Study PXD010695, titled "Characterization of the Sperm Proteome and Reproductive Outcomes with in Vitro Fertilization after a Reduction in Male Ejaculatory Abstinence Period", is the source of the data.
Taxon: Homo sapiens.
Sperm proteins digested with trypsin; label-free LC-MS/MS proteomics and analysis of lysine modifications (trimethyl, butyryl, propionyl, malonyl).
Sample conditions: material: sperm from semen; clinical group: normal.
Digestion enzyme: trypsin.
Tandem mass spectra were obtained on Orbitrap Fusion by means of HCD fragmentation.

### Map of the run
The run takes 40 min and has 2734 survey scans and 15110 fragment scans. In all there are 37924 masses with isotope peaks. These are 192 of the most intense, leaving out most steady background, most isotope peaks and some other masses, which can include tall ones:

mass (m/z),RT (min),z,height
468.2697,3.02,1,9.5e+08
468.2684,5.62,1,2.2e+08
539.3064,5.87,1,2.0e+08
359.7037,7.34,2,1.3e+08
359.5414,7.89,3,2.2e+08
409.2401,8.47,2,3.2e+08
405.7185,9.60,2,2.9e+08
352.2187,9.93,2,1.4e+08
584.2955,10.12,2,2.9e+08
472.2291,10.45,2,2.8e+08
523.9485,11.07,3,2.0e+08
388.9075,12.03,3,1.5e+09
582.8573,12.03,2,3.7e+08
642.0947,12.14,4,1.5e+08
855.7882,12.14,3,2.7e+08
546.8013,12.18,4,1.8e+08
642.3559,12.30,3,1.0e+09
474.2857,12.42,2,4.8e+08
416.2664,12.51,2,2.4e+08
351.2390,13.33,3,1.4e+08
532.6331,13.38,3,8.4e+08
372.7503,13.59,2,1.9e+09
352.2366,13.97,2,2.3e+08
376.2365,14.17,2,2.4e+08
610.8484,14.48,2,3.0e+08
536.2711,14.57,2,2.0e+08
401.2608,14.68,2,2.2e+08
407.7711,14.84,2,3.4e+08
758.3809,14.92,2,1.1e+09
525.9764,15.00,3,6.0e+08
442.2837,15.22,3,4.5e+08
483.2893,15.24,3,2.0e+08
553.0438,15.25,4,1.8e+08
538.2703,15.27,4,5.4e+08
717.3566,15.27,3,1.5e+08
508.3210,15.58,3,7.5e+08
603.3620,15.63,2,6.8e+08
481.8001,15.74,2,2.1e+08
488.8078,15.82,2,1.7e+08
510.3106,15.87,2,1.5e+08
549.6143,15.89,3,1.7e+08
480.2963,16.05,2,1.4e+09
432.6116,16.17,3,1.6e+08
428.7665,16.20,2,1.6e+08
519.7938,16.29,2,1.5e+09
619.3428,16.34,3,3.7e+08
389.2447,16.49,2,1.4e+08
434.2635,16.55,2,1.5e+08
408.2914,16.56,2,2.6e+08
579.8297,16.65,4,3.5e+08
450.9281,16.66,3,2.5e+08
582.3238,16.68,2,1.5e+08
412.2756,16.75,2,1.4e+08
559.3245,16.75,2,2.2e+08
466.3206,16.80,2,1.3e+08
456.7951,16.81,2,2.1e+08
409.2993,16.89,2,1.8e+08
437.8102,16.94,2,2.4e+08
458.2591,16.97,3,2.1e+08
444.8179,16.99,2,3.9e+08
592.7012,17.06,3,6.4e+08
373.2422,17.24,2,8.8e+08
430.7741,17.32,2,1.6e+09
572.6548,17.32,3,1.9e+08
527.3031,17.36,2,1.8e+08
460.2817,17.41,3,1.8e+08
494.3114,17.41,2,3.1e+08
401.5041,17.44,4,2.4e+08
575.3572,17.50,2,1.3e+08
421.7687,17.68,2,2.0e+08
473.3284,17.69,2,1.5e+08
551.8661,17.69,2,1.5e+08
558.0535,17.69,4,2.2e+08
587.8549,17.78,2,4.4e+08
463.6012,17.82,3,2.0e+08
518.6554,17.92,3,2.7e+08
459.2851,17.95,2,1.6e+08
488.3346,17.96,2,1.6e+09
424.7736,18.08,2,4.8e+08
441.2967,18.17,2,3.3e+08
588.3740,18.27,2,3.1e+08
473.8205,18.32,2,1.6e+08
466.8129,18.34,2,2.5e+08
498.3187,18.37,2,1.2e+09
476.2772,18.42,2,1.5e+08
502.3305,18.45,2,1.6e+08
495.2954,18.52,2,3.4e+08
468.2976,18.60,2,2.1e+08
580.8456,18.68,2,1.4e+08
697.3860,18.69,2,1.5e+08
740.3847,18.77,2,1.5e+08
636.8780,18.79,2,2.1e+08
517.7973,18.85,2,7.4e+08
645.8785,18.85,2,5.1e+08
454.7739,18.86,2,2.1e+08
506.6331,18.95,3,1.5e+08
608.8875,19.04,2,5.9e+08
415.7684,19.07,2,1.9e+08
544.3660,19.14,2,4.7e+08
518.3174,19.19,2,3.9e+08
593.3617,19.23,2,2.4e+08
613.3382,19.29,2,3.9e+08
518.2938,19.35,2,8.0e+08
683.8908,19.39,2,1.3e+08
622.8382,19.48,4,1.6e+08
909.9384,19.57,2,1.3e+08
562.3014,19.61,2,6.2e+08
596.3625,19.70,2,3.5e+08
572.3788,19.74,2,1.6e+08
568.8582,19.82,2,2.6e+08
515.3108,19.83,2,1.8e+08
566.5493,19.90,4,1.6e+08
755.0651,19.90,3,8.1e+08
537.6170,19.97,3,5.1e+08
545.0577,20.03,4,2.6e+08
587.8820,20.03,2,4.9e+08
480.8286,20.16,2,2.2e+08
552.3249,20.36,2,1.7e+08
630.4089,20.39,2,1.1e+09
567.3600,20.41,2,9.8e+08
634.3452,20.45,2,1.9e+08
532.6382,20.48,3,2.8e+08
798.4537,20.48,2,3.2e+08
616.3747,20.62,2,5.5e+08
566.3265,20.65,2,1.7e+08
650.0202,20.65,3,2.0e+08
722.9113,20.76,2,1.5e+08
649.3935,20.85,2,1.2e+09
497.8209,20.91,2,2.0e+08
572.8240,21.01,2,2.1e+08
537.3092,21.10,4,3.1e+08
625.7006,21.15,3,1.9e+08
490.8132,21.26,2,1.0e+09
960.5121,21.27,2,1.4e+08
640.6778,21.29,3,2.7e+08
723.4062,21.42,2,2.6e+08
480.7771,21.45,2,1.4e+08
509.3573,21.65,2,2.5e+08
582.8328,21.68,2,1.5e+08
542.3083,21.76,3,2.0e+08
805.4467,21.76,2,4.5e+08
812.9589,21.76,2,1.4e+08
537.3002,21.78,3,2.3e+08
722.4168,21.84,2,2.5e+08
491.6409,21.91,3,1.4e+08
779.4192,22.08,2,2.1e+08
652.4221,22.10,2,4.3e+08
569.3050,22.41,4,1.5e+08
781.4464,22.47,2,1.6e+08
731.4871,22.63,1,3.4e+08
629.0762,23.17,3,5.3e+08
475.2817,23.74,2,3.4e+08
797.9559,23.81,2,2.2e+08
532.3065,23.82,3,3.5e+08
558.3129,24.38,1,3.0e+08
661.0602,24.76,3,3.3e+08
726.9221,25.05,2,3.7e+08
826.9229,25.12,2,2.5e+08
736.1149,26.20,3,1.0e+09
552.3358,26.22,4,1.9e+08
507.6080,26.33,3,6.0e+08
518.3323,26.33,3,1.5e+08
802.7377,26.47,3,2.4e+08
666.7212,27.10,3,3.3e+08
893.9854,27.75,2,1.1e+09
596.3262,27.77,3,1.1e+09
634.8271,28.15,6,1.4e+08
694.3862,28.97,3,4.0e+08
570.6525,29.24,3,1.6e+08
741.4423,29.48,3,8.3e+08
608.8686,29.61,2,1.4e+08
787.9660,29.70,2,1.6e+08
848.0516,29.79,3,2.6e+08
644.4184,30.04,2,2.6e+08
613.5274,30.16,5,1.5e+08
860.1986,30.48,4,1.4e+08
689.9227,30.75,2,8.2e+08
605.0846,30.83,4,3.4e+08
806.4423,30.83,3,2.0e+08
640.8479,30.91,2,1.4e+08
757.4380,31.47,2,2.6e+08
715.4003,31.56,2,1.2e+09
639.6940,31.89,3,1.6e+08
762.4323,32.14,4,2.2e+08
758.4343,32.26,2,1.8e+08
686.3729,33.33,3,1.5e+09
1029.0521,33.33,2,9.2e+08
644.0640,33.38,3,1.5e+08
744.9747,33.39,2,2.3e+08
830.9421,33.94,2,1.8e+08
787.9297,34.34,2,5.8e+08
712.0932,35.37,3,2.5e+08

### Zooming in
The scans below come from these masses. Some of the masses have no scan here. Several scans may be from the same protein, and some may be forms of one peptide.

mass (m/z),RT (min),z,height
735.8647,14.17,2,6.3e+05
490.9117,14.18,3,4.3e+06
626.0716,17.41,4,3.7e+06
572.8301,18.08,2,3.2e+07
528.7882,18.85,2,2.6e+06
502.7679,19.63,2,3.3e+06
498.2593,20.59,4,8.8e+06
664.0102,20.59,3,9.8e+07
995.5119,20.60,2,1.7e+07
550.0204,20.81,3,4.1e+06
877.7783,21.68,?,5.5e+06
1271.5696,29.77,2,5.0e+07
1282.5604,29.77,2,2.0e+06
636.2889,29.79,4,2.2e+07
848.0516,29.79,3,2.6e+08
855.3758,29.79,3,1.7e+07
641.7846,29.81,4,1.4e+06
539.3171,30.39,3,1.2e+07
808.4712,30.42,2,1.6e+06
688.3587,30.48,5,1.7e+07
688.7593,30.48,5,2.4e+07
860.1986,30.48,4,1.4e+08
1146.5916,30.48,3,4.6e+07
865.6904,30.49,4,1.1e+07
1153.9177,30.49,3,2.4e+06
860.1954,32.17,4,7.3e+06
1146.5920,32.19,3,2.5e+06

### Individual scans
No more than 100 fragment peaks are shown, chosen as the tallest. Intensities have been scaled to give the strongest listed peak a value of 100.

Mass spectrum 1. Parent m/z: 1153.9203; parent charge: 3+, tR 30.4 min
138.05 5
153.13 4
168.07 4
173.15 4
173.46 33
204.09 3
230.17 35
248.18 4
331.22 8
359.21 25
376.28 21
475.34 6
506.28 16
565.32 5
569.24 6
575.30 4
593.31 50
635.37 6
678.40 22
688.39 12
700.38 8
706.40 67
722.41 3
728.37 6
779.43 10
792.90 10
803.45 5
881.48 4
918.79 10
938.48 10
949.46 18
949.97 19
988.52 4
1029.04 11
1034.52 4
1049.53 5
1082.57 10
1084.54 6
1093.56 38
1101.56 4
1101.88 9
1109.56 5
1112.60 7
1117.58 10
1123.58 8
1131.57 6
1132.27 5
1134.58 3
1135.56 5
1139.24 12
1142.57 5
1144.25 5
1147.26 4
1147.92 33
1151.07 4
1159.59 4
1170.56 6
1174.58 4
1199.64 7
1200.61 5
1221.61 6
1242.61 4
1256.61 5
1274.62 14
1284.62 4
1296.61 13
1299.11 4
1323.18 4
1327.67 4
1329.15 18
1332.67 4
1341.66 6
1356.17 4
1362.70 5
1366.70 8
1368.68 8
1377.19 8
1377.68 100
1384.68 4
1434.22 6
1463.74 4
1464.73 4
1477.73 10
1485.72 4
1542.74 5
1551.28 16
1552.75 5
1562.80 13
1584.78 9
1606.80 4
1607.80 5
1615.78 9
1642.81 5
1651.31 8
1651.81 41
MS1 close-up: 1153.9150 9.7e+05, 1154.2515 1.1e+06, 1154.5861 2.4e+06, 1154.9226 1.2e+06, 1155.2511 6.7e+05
Fragment matches: no assignments
Rank 1: no reliable match

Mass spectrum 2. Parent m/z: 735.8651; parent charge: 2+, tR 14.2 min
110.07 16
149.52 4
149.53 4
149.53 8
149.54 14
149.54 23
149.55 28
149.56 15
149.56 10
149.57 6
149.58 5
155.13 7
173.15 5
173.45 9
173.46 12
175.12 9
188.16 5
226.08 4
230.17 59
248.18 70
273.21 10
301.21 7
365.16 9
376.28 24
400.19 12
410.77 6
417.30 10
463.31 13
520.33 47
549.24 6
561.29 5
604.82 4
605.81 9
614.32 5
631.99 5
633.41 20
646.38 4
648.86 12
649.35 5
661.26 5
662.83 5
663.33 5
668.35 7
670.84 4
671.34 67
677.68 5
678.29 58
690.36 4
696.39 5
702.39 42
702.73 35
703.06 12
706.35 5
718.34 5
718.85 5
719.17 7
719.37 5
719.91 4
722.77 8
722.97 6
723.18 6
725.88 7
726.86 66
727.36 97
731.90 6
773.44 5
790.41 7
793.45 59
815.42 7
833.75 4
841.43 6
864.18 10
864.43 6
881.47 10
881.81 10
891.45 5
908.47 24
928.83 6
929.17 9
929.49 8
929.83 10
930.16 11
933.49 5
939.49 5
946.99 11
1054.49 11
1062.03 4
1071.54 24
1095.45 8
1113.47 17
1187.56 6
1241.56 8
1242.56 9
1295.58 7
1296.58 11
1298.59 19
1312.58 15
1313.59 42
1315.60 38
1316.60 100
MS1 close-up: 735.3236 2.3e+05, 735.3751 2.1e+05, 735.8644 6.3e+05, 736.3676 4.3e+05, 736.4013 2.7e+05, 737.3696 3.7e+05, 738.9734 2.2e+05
Fragment matches:
376.28	y1
463.31	y2
520.33	y3
633.41	y4
793.45	y5
908.47	y6
1071.54	y7
614.32	y8++
671.34	y9++
400.19	b3
678.29	b5
1095.45	b9
891.45	y6-NH3
605.81	y8-NH3++
662.83	y9-NH3++
226.08	b2-H2O
661.26	b5-NH3
726.86	prec-H2O++
727.36	prec-NH3++
549.24	internal-NRYD
230.17	intact tag
663.33	y9-NH3++ isotope
Rank 1: ENRYDC(cam)LGSK(tmt)
Posterior probability: 0.99

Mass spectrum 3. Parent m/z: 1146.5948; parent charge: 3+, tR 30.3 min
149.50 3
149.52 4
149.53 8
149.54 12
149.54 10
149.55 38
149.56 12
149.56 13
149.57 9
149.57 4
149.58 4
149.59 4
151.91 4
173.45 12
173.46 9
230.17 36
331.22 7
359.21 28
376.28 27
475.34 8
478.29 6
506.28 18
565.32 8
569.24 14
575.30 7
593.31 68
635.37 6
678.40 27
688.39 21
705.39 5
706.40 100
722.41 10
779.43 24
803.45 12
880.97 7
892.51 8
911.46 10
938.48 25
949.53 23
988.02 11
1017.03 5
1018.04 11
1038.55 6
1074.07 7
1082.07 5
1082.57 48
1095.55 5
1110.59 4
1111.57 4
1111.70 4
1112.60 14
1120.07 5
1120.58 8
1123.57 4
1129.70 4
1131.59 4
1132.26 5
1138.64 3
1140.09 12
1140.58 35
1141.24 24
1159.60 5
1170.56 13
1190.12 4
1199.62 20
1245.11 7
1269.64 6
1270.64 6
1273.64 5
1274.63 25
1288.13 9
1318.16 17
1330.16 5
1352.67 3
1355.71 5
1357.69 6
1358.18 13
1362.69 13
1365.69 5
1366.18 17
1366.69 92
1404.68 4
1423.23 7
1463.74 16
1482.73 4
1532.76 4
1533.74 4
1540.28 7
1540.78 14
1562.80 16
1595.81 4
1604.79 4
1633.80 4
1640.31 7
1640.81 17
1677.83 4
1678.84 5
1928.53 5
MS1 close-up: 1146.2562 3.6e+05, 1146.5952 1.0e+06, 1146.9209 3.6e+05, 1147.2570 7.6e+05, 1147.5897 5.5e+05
Fragment matches:
376.28	y1
475.34	y2
635.37	y3
722.41	y4
779.43	y5
892.51	y6
949.53	y7
1112.60	y8
1199.62	y9
1362.69	y10
1463.74	y11
1562.80	y12
1677.83	y13
1018.04	y14++
1082.57	y15++
1140.09	y16++
1269.64	y18++
1318.16	y19++
1366.69	y20++
1423.23	y21++
1540.28	y23++
359.21	b1
506.28	b2
593.31	b3
706.40	b4
803.45	b5
1159.60	b8
1274.63	b9
880.97	b11++
938.48	b12++
988.02	b13++
1038.55	b14++
1120.07	b15++
1245.11	b17++
1273.64	b18++
1330.16	b19++
1074.07	y15-NH3++
1357.69	y20-H2O++
1358.18	y20-NH3++
575.30	b3-H2O
688.39	b4-H2O
331.22	a1
478.29	a2
565.32	a3
678.40	a4
1140.58	prec-H2O+++
569.24	internal-PPC(cam)VD
230.17	intact tag
1120.58	b15++ isotope
1540.78	y23++ isotope
1678.84	y13 isotope
Rank 1: (tmt)-EFSLPPC(cam)VDEK(tmt)DVTYSYGLGSC(cam)VK(tmt)
Posterior probability: 0.99

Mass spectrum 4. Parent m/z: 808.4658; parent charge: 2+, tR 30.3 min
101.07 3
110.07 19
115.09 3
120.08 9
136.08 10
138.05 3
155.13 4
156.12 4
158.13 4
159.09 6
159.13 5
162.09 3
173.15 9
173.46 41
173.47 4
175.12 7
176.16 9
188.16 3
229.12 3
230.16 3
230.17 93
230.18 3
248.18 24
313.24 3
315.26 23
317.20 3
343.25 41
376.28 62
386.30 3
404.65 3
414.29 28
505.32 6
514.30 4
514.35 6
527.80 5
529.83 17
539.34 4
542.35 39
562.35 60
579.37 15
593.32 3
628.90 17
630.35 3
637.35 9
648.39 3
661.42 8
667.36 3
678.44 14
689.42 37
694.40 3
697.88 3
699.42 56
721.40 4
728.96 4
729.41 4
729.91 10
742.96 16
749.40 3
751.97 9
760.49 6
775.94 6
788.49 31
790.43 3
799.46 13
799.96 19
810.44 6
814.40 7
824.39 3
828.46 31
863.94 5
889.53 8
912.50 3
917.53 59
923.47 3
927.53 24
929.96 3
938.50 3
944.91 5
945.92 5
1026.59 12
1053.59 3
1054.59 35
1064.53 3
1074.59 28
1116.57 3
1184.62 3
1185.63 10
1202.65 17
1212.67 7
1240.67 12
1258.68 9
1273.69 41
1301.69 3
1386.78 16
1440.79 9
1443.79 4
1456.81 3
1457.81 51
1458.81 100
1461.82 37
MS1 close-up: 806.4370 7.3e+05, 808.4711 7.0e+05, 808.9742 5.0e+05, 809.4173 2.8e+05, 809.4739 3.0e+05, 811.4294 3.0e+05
Fragment matches:
376.28	y1
562.35	y2
699.42	y3
828.46	y4
927.53	y5
1074.59	y6
1202.65	y7
1273.69	y8
637.35	y8++
343.25	b1
414.29	b2
542.35	b3
689.42	b4
788.49	b5
917.53	b6
1054.59	b7
527.80	b7++
1240.67	b8
810.44	y4-H2O
1185.63	y7-NH3
593.32	y7-NH3++
315.26	a1
386.30	a2
514.35	a3
661.42	a4
760.49	a5
889.53	a6
1026.59	a7
1212.67	a8
799.46	prec-H2O++
799.96	prec-NH3++
229.12	internal-VE
101.07	Q immonium
110.07	H immonium
120.08	F immonium
159.09	W immonium
230.17	intact tag
Rank 1: (tmt)-LAQFVEHWK(tmt)
Posterior probability: 0.90

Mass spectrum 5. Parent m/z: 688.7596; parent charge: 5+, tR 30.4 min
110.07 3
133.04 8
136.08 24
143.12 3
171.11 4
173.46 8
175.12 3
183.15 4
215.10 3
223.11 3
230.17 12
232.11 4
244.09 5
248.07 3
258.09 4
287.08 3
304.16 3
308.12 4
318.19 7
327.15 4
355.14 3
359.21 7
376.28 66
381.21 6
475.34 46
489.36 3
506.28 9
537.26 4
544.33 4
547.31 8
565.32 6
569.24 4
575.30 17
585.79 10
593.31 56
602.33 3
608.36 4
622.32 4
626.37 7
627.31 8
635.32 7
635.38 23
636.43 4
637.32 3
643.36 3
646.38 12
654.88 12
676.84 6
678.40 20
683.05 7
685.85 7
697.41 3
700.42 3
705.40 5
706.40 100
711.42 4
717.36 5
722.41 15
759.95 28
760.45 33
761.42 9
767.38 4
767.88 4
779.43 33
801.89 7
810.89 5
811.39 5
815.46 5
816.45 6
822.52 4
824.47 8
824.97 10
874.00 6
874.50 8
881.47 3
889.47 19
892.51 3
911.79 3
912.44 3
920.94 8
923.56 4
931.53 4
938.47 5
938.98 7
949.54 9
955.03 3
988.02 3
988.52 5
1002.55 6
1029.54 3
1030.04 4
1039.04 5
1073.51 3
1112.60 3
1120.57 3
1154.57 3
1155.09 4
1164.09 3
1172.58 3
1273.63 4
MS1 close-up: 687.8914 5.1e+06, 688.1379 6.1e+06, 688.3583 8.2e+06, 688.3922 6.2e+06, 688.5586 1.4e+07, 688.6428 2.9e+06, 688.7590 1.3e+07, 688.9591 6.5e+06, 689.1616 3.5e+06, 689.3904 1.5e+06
Fragment matches:
376.28	y1
475.34	y2
635.38	y3
318.19	y3++
722.41	y4
779.43	y5
892.51	y6
949.54	y7
1112.60	y8
359.21	b1
506.28	b2
593.31	b3
706.40	b4
938.47	b12++
988.02	b13++
1273.63	b18++
761.42	y5-H2O
381.21	y5-H2O++
874.50	y6-H2O
931.53	y7-H2O
575.30	b3-H2O
1029.54	b14-H2O++
565.32	a3
678.40	a4
143.12	internal-GL-CO
171.11	internal-GL
215.10	internal-VD
248.07	internal-SC(cam)
258.09	internal-PC(cam)
308.12	internal-SYG
355.14	internal-PPC(cam)
569.24	internal-PPC(cam)VD
602.33	internal-DEK(tmt)
717.36	internal-DEK(tmt)D
133.04	C(cam) immonium
136.08	Y immonium
230.17	intact tag
938.98	b12++ isotope
988.52	b13++ isotope
1030.04	b14-H2O++ isotope
Rank 1: (tmt)-EFSLPPC(cam)VDEK(tmt)DVTYSYGLGSC(cam)VK(tmt) with an M+2 precursor
Posterior probability: 0.99

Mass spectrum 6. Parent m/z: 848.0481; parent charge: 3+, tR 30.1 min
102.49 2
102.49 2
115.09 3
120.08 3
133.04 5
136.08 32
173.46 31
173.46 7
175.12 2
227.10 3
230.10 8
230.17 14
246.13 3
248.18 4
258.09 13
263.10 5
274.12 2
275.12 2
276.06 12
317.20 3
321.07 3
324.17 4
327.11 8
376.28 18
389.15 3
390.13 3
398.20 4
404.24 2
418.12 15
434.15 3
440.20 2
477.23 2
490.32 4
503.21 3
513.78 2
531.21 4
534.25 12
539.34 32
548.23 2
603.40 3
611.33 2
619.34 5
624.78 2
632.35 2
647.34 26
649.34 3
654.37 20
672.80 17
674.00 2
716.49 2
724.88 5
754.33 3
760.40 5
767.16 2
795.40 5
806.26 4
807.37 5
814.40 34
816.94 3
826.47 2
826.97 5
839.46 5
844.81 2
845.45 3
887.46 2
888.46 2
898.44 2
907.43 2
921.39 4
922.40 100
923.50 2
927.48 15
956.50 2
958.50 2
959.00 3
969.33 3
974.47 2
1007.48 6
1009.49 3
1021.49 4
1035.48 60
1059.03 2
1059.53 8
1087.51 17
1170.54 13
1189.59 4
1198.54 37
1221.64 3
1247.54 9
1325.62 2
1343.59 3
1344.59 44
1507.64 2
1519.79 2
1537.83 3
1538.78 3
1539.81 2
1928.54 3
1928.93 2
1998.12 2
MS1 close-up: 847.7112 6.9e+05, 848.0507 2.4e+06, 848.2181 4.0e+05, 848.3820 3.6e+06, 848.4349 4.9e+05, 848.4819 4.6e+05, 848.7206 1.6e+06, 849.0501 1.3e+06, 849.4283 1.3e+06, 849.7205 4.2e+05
Fragment matches:
376.28	y1
539.34	y2
654.37	y3
814.40	y4
927.48	y5
1087.51	y6
1247.54	y7
1344.59	y8
672.80	y8++
754.33	y9++
317.20	b1
477.23	b2
534.25	b3
647.34	b4
807.37	b5
922.40	b6
1035.48	b7
1198.54	b8
619.34	a4
1007.48	a7
1170.54	a8
230.10	internal-PC(cam)-CO
246.13	internal-LC(cam)-CO
258.09	internal-PC(cam)
274.12	internal-LC(cam)
276.06	internal-C(cam)D
321.07	internal-C(cam)C(cam)
389.15	internal-LC(cam)D
418.12	internal-PC(cam)C(cam)
434.15	internal-C(cam)C(cam)L
531.21	internal-PC(cam)C(cam)L
806.26	internal-PC(cam)C(cam)LC(cam)D
133.04	C(cam) immonium
136.08	Y immonium
230.17	intact tag
Rank 1: (tmt)-SC(cam)GLC(cam)DLYPC(cam)C(cam)LC(cam)DYK(tmt)
Posterior probability: 0.99

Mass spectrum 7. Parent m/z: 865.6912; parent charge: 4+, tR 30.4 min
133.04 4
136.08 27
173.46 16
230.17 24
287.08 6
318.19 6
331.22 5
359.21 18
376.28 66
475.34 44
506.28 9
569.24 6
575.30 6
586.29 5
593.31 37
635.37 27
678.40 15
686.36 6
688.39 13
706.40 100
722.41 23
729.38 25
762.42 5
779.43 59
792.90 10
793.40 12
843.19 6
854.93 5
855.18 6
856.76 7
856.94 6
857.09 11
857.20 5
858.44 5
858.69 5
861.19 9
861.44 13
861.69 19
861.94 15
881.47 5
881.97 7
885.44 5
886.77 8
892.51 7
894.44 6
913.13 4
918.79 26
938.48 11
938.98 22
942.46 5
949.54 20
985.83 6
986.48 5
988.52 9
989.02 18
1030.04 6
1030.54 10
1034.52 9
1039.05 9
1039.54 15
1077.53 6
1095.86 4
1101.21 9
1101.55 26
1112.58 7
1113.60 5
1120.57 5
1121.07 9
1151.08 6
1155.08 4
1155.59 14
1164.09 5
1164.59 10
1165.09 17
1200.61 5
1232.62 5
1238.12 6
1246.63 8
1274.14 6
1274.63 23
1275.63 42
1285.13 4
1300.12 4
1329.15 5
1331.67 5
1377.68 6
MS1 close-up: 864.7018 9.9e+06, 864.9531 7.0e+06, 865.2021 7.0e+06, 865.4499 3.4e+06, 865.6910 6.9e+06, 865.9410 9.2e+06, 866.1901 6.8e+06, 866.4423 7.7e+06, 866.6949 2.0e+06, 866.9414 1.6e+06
Fragment matches: no assignments
Rank 1: not identified

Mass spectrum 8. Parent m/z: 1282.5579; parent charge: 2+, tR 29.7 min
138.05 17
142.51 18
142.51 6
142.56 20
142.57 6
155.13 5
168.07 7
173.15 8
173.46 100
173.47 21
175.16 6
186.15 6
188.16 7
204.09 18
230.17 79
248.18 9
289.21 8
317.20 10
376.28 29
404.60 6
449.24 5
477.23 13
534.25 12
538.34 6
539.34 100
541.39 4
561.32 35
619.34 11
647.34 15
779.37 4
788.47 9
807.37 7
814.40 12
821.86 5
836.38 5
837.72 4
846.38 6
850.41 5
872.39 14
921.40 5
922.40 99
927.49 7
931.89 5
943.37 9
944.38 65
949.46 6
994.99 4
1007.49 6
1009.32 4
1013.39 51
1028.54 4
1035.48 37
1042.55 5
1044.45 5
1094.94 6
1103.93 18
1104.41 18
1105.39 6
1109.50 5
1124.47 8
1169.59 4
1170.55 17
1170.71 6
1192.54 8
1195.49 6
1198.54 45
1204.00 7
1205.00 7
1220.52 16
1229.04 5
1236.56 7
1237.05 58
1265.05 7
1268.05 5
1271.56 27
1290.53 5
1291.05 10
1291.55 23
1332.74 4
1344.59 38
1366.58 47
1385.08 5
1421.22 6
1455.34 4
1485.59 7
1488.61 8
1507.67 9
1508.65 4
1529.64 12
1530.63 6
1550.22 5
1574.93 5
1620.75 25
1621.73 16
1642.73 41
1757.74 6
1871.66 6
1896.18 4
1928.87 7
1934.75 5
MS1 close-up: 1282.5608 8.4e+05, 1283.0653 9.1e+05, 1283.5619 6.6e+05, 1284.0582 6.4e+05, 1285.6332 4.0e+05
Relative to scan 6, the neutral mass is about 21.98 Da heavier. The peaks in common include scan 6's b3, b4, b5, b6, b7, b8, y1 and y2. Shifted by that mass: scan 6's y4 to 836.38, y5 to 949.46, y6 to 1109.50, y8 to 1366.58.
Fragment matches:
376.28	y1
539.34	y2
836.38	y4
949.46	y5
1109.50	y6
1366.58	y8
1529.64	y9
1642.73	y10
821.86	y10++
1757.74	y11
1044.45	y14++
1124.47	y15++
317.20	b1
477.23	b2
534.25	b3
647.34	b4
807.37	b5
922.40	b6
1035.48	b7
1198.54	b8
289.21	a1
449.24	a2
619.34	a4
779.37	a5
1007.49	a7
1170.55	a8
230.17	intact tag
Rank 1: (tmt)-SC(cam)GLC(cam)DLYPC(cam)C(cam)LC(cam)DYK(tmt), carrying a sodium ion in place of a proton (+21.982 Da) at an undetermined site
Posterior probability: 0.90

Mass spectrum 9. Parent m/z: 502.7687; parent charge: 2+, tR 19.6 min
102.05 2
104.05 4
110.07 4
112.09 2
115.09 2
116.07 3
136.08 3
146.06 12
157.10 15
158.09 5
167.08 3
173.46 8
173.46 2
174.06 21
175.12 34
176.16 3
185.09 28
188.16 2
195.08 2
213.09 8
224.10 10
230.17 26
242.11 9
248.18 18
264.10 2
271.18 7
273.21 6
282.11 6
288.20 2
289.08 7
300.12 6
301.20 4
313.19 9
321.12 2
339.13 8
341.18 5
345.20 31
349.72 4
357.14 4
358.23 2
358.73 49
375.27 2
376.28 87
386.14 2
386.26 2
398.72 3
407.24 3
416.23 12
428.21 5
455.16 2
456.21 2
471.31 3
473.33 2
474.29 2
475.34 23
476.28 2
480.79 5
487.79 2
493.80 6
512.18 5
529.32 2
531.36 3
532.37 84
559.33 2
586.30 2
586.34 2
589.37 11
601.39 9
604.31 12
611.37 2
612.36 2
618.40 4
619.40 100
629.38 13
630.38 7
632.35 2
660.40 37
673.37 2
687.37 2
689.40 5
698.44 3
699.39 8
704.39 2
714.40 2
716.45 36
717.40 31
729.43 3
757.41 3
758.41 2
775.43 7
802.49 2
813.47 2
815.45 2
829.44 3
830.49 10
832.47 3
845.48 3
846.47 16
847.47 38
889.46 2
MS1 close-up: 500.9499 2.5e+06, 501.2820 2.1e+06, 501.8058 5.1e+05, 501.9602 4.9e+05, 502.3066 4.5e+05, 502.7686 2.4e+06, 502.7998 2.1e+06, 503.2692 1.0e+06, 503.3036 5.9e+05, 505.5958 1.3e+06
Fragment matches:
376.28	y1
475.34	y2
532.37	y3
619.40	y4
716.45	y5
358.73	y5++
174.06	b1
289.08	b2
386.14	b3
601.39	y4-H2O
301.20	y4-H2O++
698.44	y5-H2O
349.72	y5-H2O++
813.47	y6-H2O
407.24	y6-H2O++
455.16	b4-H2O
512.18	b5-H2O
146.06	a1
157.10	internal-GV
167.08	internal-PS-H2O
185.09	internal-PS
213.09	internal-DP
224.10	internal-PSG-H2O
242.11	internal-PSG
282.11	internal-DPS-H2O
300.12	internal-DPS
341.18	internal-PSGV
357.14	internal-DPSG
104.05	M immonium
230.17	intact tag
Rank 1: (ac)-MDPSGVK(tmt)
Posterior probability: 0.99

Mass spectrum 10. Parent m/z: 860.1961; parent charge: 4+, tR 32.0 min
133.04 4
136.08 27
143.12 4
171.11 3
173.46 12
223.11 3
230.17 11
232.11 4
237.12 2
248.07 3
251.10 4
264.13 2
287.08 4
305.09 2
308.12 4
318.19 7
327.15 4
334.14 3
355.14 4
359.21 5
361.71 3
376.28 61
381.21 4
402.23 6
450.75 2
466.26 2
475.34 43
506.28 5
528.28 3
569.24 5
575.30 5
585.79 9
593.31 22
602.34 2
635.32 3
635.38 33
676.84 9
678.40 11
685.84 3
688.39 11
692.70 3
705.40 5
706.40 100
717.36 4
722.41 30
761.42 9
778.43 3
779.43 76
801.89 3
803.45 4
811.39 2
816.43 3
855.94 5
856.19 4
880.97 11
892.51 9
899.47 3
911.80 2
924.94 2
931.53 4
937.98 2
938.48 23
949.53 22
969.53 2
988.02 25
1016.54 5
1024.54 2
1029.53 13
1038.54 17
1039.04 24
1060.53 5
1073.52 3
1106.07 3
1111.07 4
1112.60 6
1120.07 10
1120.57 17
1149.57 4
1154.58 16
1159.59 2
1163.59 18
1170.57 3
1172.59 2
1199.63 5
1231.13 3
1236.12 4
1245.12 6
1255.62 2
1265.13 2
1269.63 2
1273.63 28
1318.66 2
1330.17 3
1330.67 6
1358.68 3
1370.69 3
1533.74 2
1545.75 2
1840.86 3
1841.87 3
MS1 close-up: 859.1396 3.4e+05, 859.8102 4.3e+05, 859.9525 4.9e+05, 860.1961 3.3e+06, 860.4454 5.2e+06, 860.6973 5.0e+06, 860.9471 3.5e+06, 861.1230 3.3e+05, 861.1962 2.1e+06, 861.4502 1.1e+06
Same neutral mass as scan 3, in a different charge state, but 2 min later. The peaks in common include that scan's y3, y4, y5, y6, y7, y8, y9 and y18++.
Fragment matches:
376.28	y1
475.34	y2
635.38	y3
318.19	y3++
722.41	y4
361.71	y4++
779.43	y5
892.51	y6
949.53	y7
1112.60	y8
1199.63	y9
1269.63	y18++
359.21	b1
506.28	b2
593.31	b3
706.40	b4
803.45	b5
1060.53	b7
1159.59	b8
880.97	b11++
938.48	b12++
988.02	b13++
1038.54	b14++
1120.07	b15++
1163.59	b16++
1245.12	b17++
1273.63	b18++
1330.17	b19++
1358.68	b20++
761.42	y5-H2O
381.21	y5-H2O++
931.53	y7-H2O
466.26	y7-H2O++
575.30	b3-H2O
688.39	b4-H2O
1029.53	b14-H2O++
1111.07	b15-H2O++
1154.58	b16-H2O++
1236.12	b17-H2O++
1265.13	b18-NH3++
678.40	a4
855.94	prec-NH3++++
143.12	internal-GL-CO
171.11	internal-GL
223.11	internal-YS-CO
248.07	internal-SC(cam)
251.10	internal-YS
287.08	internal-GSC(cam)-H2O
305.09	internal-GSC(cam)
308.12	internal-SYG
355.14	internal-PPC(cam)
569.24	internal-PPC(cam)VD
602.34	internal-DEK(tmt)
717.36	internal-DEK(tmt)D
133.04	C(cam) immonium
136.08	Y immonium
230.17	intact tag
856.19	prec-NH3++++ isotope
1039.04	b14++ isotope
1120.57	b15++ isotope
1330.67	b19++ isotope
Rank 1: (tmt)-EFSLPPC(cam)VDEK(tmt)DVTYSYGLGSC(cam)VK(tmt)
Posterior probability: 0.99

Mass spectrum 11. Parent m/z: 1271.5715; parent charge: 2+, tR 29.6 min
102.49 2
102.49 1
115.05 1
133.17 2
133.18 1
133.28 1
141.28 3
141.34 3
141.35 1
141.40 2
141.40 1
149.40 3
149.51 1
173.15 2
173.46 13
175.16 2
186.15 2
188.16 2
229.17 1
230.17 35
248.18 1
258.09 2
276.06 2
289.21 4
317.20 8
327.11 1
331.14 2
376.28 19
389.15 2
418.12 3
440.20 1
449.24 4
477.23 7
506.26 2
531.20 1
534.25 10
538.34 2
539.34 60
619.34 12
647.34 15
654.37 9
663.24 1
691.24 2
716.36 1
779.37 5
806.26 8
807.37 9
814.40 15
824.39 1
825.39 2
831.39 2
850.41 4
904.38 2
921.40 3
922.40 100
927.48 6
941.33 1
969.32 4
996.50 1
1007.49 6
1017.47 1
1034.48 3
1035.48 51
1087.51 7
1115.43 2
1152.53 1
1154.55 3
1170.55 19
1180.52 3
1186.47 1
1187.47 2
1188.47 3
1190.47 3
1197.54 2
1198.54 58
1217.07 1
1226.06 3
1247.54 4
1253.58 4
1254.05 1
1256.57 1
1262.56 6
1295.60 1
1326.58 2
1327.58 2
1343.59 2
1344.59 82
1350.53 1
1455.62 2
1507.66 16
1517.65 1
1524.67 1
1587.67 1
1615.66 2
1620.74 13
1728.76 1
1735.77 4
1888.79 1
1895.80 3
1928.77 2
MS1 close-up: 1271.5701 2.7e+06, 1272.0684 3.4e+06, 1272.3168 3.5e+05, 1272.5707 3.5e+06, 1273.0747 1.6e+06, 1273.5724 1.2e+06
Same neutral mass as scan 6, at another charge and at about the same time. Recurring here: that scan's y1, y2, y3, y4, y5, y6, y7 and y8.
Fragment matches:
376.28	y1
539.34	y2
654.37	y3
814.40	y4
927.48	y5
1087.51	y6
1247.54	y7
1344.59	y8
1507.66	y9
1620.74	y10
1735.77	y11
1895.80	y12
317.20	b1
477.23	b2
534.25	b3
647.34	b4
807.37	b5
922.40	b6
1035.48	b7
1198.54	b8
1295.60	b9
1455.62	b10
1615.66	b11
1326.58	y8-H2O
1327.58	y8-NH3
904.38	b6-H2O
1017.47	b7-H2O
1180.52	b8-H2O
289.21	a1
449.24	a2
506.26	a3
619.34	a4
779.37	a5
1007.49	a7
1170.55	a8
1262.56	prec-H2O++
258.09	internal-PC(cam)
276.06	internal-C(cam)D
331.14	internal-C(cam)GL
389.15	internal-LC(cam)D
418.12	internal-PC(cam)C(cam)
531.20	internal-PC(cam)C(cam)L
691.24	internal-PC(cam)C(cam)LC(cam)
806.26	internal-PC(cam)C(cam)LC(cam)D
230.17	intact tag
Rank 1: (tmt)-SC(cam)GLC(cam)DLYPC(cam)C(cam)LC(cam)DYK(tmt)
Posterior probability: 0.99

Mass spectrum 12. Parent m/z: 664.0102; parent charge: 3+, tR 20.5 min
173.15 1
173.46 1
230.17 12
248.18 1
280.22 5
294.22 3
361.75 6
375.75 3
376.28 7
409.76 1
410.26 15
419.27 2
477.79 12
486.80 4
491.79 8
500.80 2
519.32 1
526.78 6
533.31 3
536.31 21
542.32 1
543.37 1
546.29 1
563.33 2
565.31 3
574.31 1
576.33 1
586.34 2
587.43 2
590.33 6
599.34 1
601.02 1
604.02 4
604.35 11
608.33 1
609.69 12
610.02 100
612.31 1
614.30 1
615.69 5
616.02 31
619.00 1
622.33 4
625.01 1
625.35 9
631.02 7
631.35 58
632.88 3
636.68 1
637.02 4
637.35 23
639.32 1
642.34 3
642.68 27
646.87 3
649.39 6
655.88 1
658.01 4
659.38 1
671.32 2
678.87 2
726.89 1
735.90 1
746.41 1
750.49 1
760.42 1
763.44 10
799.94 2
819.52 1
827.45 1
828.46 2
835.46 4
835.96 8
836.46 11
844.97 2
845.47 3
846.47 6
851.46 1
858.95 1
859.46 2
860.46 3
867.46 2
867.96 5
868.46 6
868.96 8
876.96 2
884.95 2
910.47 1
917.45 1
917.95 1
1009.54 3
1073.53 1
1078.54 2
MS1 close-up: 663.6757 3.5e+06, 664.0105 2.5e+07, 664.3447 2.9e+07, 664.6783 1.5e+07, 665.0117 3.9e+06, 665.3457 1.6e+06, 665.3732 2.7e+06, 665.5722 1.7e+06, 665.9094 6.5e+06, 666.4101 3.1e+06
Fragment matches:
376.28	y1
536.31	y2
649.39	y3
763.44	y4
910.47	y5
1073.53	y6
587.43	b1
294.22	b1++
750.49	b2
375.75	b2++
614.30	b5++
671.32	b6++
746.41	y4-NH3
846.47	y5-CH4SO
1009.54	y6-CH4SO
410.26	b3-H3PO4++
491.79	b4-H3PO4++
565.31	b5-H3PO4++
622.33	b6-H3PO4++
678.87	b7-H3PO4++
631.35	prec-H3PO4+++
642.68	prec-CH4SO+++
658.01	prec-H2O+++
230.17	intact tag
Rank 1: (tmt)-K(tmt)YS(ph)YM(ox)NIC(cam)K(tmt)
Posterior probability: 0.99

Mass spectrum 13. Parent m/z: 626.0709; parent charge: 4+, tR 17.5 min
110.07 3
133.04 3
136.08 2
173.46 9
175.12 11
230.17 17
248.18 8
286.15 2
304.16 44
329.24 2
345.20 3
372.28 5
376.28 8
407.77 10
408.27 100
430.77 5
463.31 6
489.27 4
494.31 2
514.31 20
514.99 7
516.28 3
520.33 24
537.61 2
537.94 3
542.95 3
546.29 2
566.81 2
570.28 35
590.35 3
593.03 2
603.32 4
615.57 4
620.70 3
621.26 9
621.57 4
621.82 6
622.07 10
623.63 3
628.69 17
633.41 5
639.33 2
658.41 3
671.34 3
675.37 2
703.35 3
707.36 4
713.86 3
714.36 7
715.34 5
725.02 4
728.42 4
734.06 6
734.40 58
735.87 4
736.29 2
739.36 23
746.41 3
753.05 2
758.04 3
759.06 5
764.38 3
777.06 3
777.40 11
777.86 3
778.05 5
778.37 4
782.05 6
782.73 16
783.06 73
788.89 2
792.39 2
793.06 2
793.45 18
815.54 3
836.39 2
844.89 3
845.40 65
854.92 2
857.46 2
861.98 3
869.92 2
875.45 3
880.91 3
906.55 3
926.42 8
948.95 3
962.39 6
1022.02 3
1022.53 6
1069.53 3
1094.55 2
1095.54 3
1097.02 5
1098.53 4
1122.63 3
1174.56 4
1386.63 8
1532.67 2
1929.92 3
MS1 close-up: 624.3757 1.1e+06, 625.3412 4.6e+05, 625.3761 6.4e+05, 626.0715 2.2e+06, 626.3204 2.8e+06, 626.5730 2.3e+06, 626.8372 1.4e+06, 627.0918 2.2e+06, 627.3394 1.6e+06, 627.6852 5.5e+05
Relative to scan 2, this peptide measures about 1030.54 Da heavier. The peaks in common include that scan's y1, y2, y3, y4, y5 and y9++.
Fragment matches:
376.28	y1
463.31	y2
520.33	y3
633.41	y4
793.45	y5
671.34	y9++
735.87	y10++
542.95	y11+++
725.02	y16+++
329.24	b1
489.27	b2
675.37	b4
746.41	b5
875.45	b6
516.28	b7++
854.92	b12++
570.28	b12+++
623.63	b13+++
869.92	y12-NH3++
948.95	y14-NH3++
707.36	b10-NH3++
788.89	b11-NH3++
926.42	b13-NH3++
621.57	prec-H2O++++
621.82	prec-NH3++++
133.04	C(cam) immonium
136.08	Y immonium
230.17	intact tag
622.07	prec-NH3++++ isotope
Rank 1: (tmt)-VC(cam)VSAERENRYDC(cam)LGSK(tmt)
Posterior probability: 0.99

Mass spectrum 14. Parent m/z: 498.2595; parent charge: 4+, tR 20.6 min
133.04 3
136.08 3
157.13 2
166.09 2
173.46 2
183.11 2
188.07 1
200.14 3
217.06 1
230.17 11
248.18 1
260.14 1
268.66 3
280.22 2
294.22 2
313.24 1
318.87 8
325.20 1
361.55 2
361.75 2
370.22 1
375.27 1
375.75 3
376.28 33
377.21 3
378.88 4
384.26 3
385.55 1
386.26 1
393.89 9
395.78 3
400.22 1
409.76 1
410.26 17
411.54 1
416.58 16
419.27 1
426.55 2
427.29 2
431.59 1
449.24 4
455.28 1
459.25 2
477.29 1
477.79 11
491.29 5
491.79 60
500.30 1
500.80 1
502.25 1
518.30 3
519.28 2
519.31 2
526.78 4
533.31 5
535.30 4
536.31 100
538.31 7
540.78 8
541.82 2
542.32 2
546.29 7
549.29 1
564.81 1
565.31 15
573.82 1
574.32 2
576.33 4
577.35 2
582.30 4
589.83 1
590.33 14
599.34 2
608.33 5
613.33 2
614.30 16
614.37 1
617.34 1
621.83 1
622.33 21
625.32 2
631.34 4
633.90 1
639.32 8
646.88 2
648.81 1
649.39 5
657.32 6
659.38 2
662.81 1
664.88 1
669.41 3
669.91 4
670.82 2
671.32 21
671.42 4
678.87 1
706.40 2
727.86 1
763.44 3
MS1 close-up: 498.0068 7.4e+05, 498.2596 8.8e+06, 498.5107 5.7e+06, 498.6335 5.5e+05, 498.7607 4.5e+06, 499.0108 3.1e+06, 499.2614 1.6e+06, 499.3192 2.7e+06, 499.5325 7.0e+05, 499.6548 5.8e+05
Same neutral mass as scan 12, at another charge and at about the same time. Recurring here: scan 12's b1++, b2++, b5++, b6++, y1, y2, y3 and y4.
Fragment matches:
376.28	y1
536.31	y2
268.66	y2++
649.39	y3
325.20	y3++
763.44	y4
294.22	b1++
375.75	b2++
459.25	b3++
540.78	b4++
614.30	b5++
671.32	b6++
727.86	b7++
518.30	y2-H2O
519.28	y2-NH3
260.14	y2-NH3++
410.26	b3-H3PO4++
491.79	b4-H3PO4++
565.31	b5-H3PO4++
622.33	b6-H3PO4++
678.87	b7-H3PO4++
133.04	C(cam) immonium
136.08	Y immonium
230.17	intact tag
Rank 1: (tmt)-K(tmt)YS(ph)YM(ox)NIC(cam)K(tmt)
Posterior probability: 0.99

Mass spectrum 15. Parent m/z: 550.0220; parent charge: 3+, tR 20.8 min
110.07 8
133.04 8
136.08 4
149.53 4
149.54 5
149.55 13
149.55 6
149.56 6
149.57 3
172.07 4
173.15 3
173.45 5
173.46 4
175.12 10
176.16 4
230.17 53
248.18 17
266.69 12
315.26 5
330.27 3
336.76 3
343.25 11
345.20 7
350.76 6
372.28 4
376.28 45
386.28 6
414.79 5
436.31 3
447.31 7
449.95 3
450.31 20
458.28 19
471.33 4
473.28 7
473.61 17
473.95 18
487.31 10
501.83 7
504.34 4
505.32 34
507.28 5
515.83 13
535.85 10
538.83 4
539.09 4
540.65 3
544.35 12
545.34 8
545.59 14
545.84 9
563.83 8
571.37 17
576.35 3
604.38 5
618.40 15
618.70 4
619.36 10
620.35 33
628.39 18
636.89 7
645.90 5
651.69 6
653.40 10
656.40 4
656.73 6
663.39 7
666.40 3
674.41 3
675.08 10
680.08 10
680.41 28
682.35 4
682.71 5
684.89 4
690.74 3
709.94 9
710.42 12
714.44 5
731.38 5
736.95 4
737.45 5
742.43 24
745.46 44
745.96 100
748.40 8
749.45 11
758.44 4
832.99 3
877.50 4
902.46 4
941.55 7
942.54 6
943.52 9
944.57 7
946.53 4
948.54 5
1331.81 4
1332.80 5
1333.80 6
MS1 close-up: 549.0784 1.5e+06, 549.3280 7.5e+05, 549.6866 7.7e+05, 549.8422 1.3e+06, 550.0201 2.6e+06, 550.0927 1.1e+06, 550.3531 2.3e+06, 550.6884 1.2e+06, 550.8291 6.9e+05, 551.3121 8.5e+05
Fragment matches:
376.28	y1
505.32	y2
618.40	y3
749.45	y4
877.50	y5
948.54	y6
653.40	y7++
343.25	b1
350.76	b2++
386.28	b3++
450.31	b4++
515.83	b5++
636.89	b7++
487.31	y2-H2O
315.26	a1
544.35	prec-NH3+++
230.17	intact tag
Rank 1: (tmt)-LK(tmt)AQMIEK(tmt)
Posterior probability: 0.99

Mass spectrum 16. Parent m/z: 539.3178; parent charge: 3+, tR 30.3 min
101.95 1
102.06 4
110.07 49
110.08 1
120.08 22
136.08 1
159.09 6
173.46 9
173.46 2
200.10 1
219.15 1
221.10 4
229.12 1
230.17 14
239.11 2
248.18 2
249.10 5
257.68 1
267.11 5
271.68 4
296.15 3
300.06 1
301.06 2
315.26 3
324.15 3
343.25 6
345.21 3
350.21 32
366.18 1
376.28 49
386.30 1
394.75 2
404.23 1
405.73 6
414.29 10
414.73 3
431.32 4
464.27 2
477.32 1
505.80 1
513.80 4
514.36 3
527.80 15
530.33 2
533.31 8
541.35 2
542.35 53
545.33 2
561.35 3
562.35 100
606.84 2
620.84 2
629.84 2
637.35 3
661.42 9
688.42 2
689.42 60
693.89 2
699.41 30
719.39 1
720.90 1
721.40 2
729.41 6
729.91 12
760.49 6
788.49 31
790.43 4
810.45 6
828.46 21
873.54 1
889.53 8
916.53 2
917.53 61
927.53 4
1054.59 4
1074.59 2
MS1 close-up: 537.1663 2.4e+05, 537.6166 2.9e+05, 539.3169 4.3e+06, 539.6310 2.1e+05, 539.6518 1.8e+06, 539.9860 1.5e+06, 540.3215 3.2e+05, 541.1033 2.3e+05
The same neutral mass as scan 4, at another charge and at about the same time. Recurring here: scan 4's b7++, y1, y2, y3, y4, y5, y6 and y8++.
Fragment matches:
376.28	y1
562.35	y2
699.41	y3
350.21	y3++
828.46	y4
414.73	y4++
927.53	y5
464.27	y5++
1074.59	y6
637.35	y8++
343.25	b1
414.29	b2
542.35	b3
689.42	b4
788.49	b5
917.53	b6
1054.59	b7
527.80	b7++
620.84	b8++
545.33	y2-NH3
810.45	y4-H2O
405.73	y4-H2O++
315.26	a1
386.30	a2
514.36	a3
661.42	a4
760.49	a5
889.53	a6
533.31	prec-H2O+++
200.10	internal-AQ
229.12	internal-VE
239.11	internal-EH-CO
249.10	internal-EH-H2O
267.11	internal-EH
296.15	internal-HW-CO
324.15	internal-HW
366.18	internal-VEH
102.06	E immonium
110.07	H immonium
120.08	F immonium
159.09	W immonium
230.17	intact tag
Rank 1: (tmt)-LAQFVEHWK(tmt)
Posterior probability: 0.99

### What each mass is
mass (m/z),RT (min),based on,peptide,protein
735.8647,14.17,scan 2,ENRYDC(cam)LGSK(tmt),ODF1
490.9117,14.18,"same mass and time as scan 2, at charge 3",ENRYDC(cam)LGSK(tmt),ODF1
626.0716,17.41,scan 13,(tmt)-VC(cam)VSAERENRYDC(cam)LGSK(tmt),ODF1
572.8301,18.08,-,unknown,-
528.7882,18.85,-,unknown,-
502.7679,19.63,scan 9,(ac)-MDPSGVK(tmt),SPTAN1
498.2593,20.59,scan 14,(tmt)-K(tmt)YS(ph)YM(ox)NIC(cam)K(tmt),ODF1
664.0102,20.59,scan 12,(tmt)-K(tmt)YS(ph)YM(ox)NIC(cam)K(tmt),ODF1
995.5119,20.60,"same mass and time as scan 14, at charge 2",(tmt)-K(tmt)YS(ph)YM(ox)NIC(cam)K(tmt),ODF1
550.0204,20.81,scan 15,(tmt)-LK(tmt)AQMIEK(tmt),SPTAN1
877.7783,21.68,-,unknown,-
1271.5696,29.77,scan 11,(tmt)-SC(cam)GLC(cam)DLYPC(cam)C(cam)LC(cam)DYK(tmt),ODF1
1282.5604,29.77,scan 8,"(tmt)-SC(cam)GLC(cam)DLYPC(cam)C(cam)LC(cam)DYK(tmt), carrying a sodium ion in place of a proton (+21.982 Da) at an undetermined site",ODF1
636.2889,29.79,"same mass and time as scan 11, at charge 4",(tmt)-SC(cam)GLC(cam)DLYPC(cam)C(cam)LC(cam)DYK(tmt),ODF1
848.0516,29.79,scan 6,(tmt)-SC(cam)GLC(cam)DLYPC(cam)C(cam)LC(cam)DYK(tmt),ODF1
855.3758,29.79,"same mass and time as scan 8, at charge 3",(tmt)-SC(cam)GLC(cam)DLYPC(cam)C(cam)LC(cam)DYK(tmt) with a sodium ion in place of a proton (+21.982 Da); the site is not settled,ODF1
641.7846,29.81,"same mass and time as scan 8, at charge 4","(tmt)-SC(cam)GLC(cam)DLYPC(cam)C(cam)LC(cam)DYK(tmt) plus a sodium ion in place of a proton (+21.982 Da), site not determined",ODF1
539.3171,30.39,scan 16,(tmt)-LAQFVEHWK(tmt),SPTAN1
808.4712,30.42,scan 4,(tmt)-LAQFVEHWK(tmt),SPTAN1
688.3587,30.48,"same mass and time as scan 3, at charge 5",(tmt)-EFSLPPC(cam)VDEK(tmt)DVTYSYGLGSC(cam)VK(tmt),ODF1
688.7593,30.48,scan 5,(tmt)-EFSLPPC(cam)VDEK(tmt)DVTYSYGLGSC(cam)VK(tmt) with an M+2 precursor,ODF1
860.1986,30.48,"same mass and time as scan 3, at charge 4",(tmt)-EFSLPPC(cam)VDEK(tmt)DVTYSYGLGSC(cam)VK(tmt),ODF1
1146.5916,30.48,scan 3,(tmt)-EFSLPPC(cam)VDEK(tmt)DVTYSYGLGSC(cam)VK(tmt),ODF1
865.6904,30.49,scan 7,unknown,-
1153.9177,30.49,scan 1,unknown,-
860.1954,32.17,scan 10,(tmt)-EFSLPPC(cam)VDEK(tmt)DVTYSYGLGSC(cam)VK(tmt),ODF1
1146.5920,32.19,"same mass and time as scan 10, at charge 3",(tmt)-EFSLPPC(cam)VDEK(tmt)DVTYSYGLGSC(cam)VK(tmt),ODF1

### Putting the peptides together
- Scans 2, 3, 5, 6, 8, 10, 11, 12, 13 and 14: 5 peptides of Outer dense fiber protein 1 (ODF1, Q14990). These scans cover residues 64-79 and 148-197 of its 250 residues.
- Scans 4, 9, 15 and 16: 3 peptides of Spectrin alpha chain, non-erythrocytic 1 (SPTAN1, Q13813). These scans cover residues 1-7, 1536-1543 and 1845-1853 of its 2472 residues.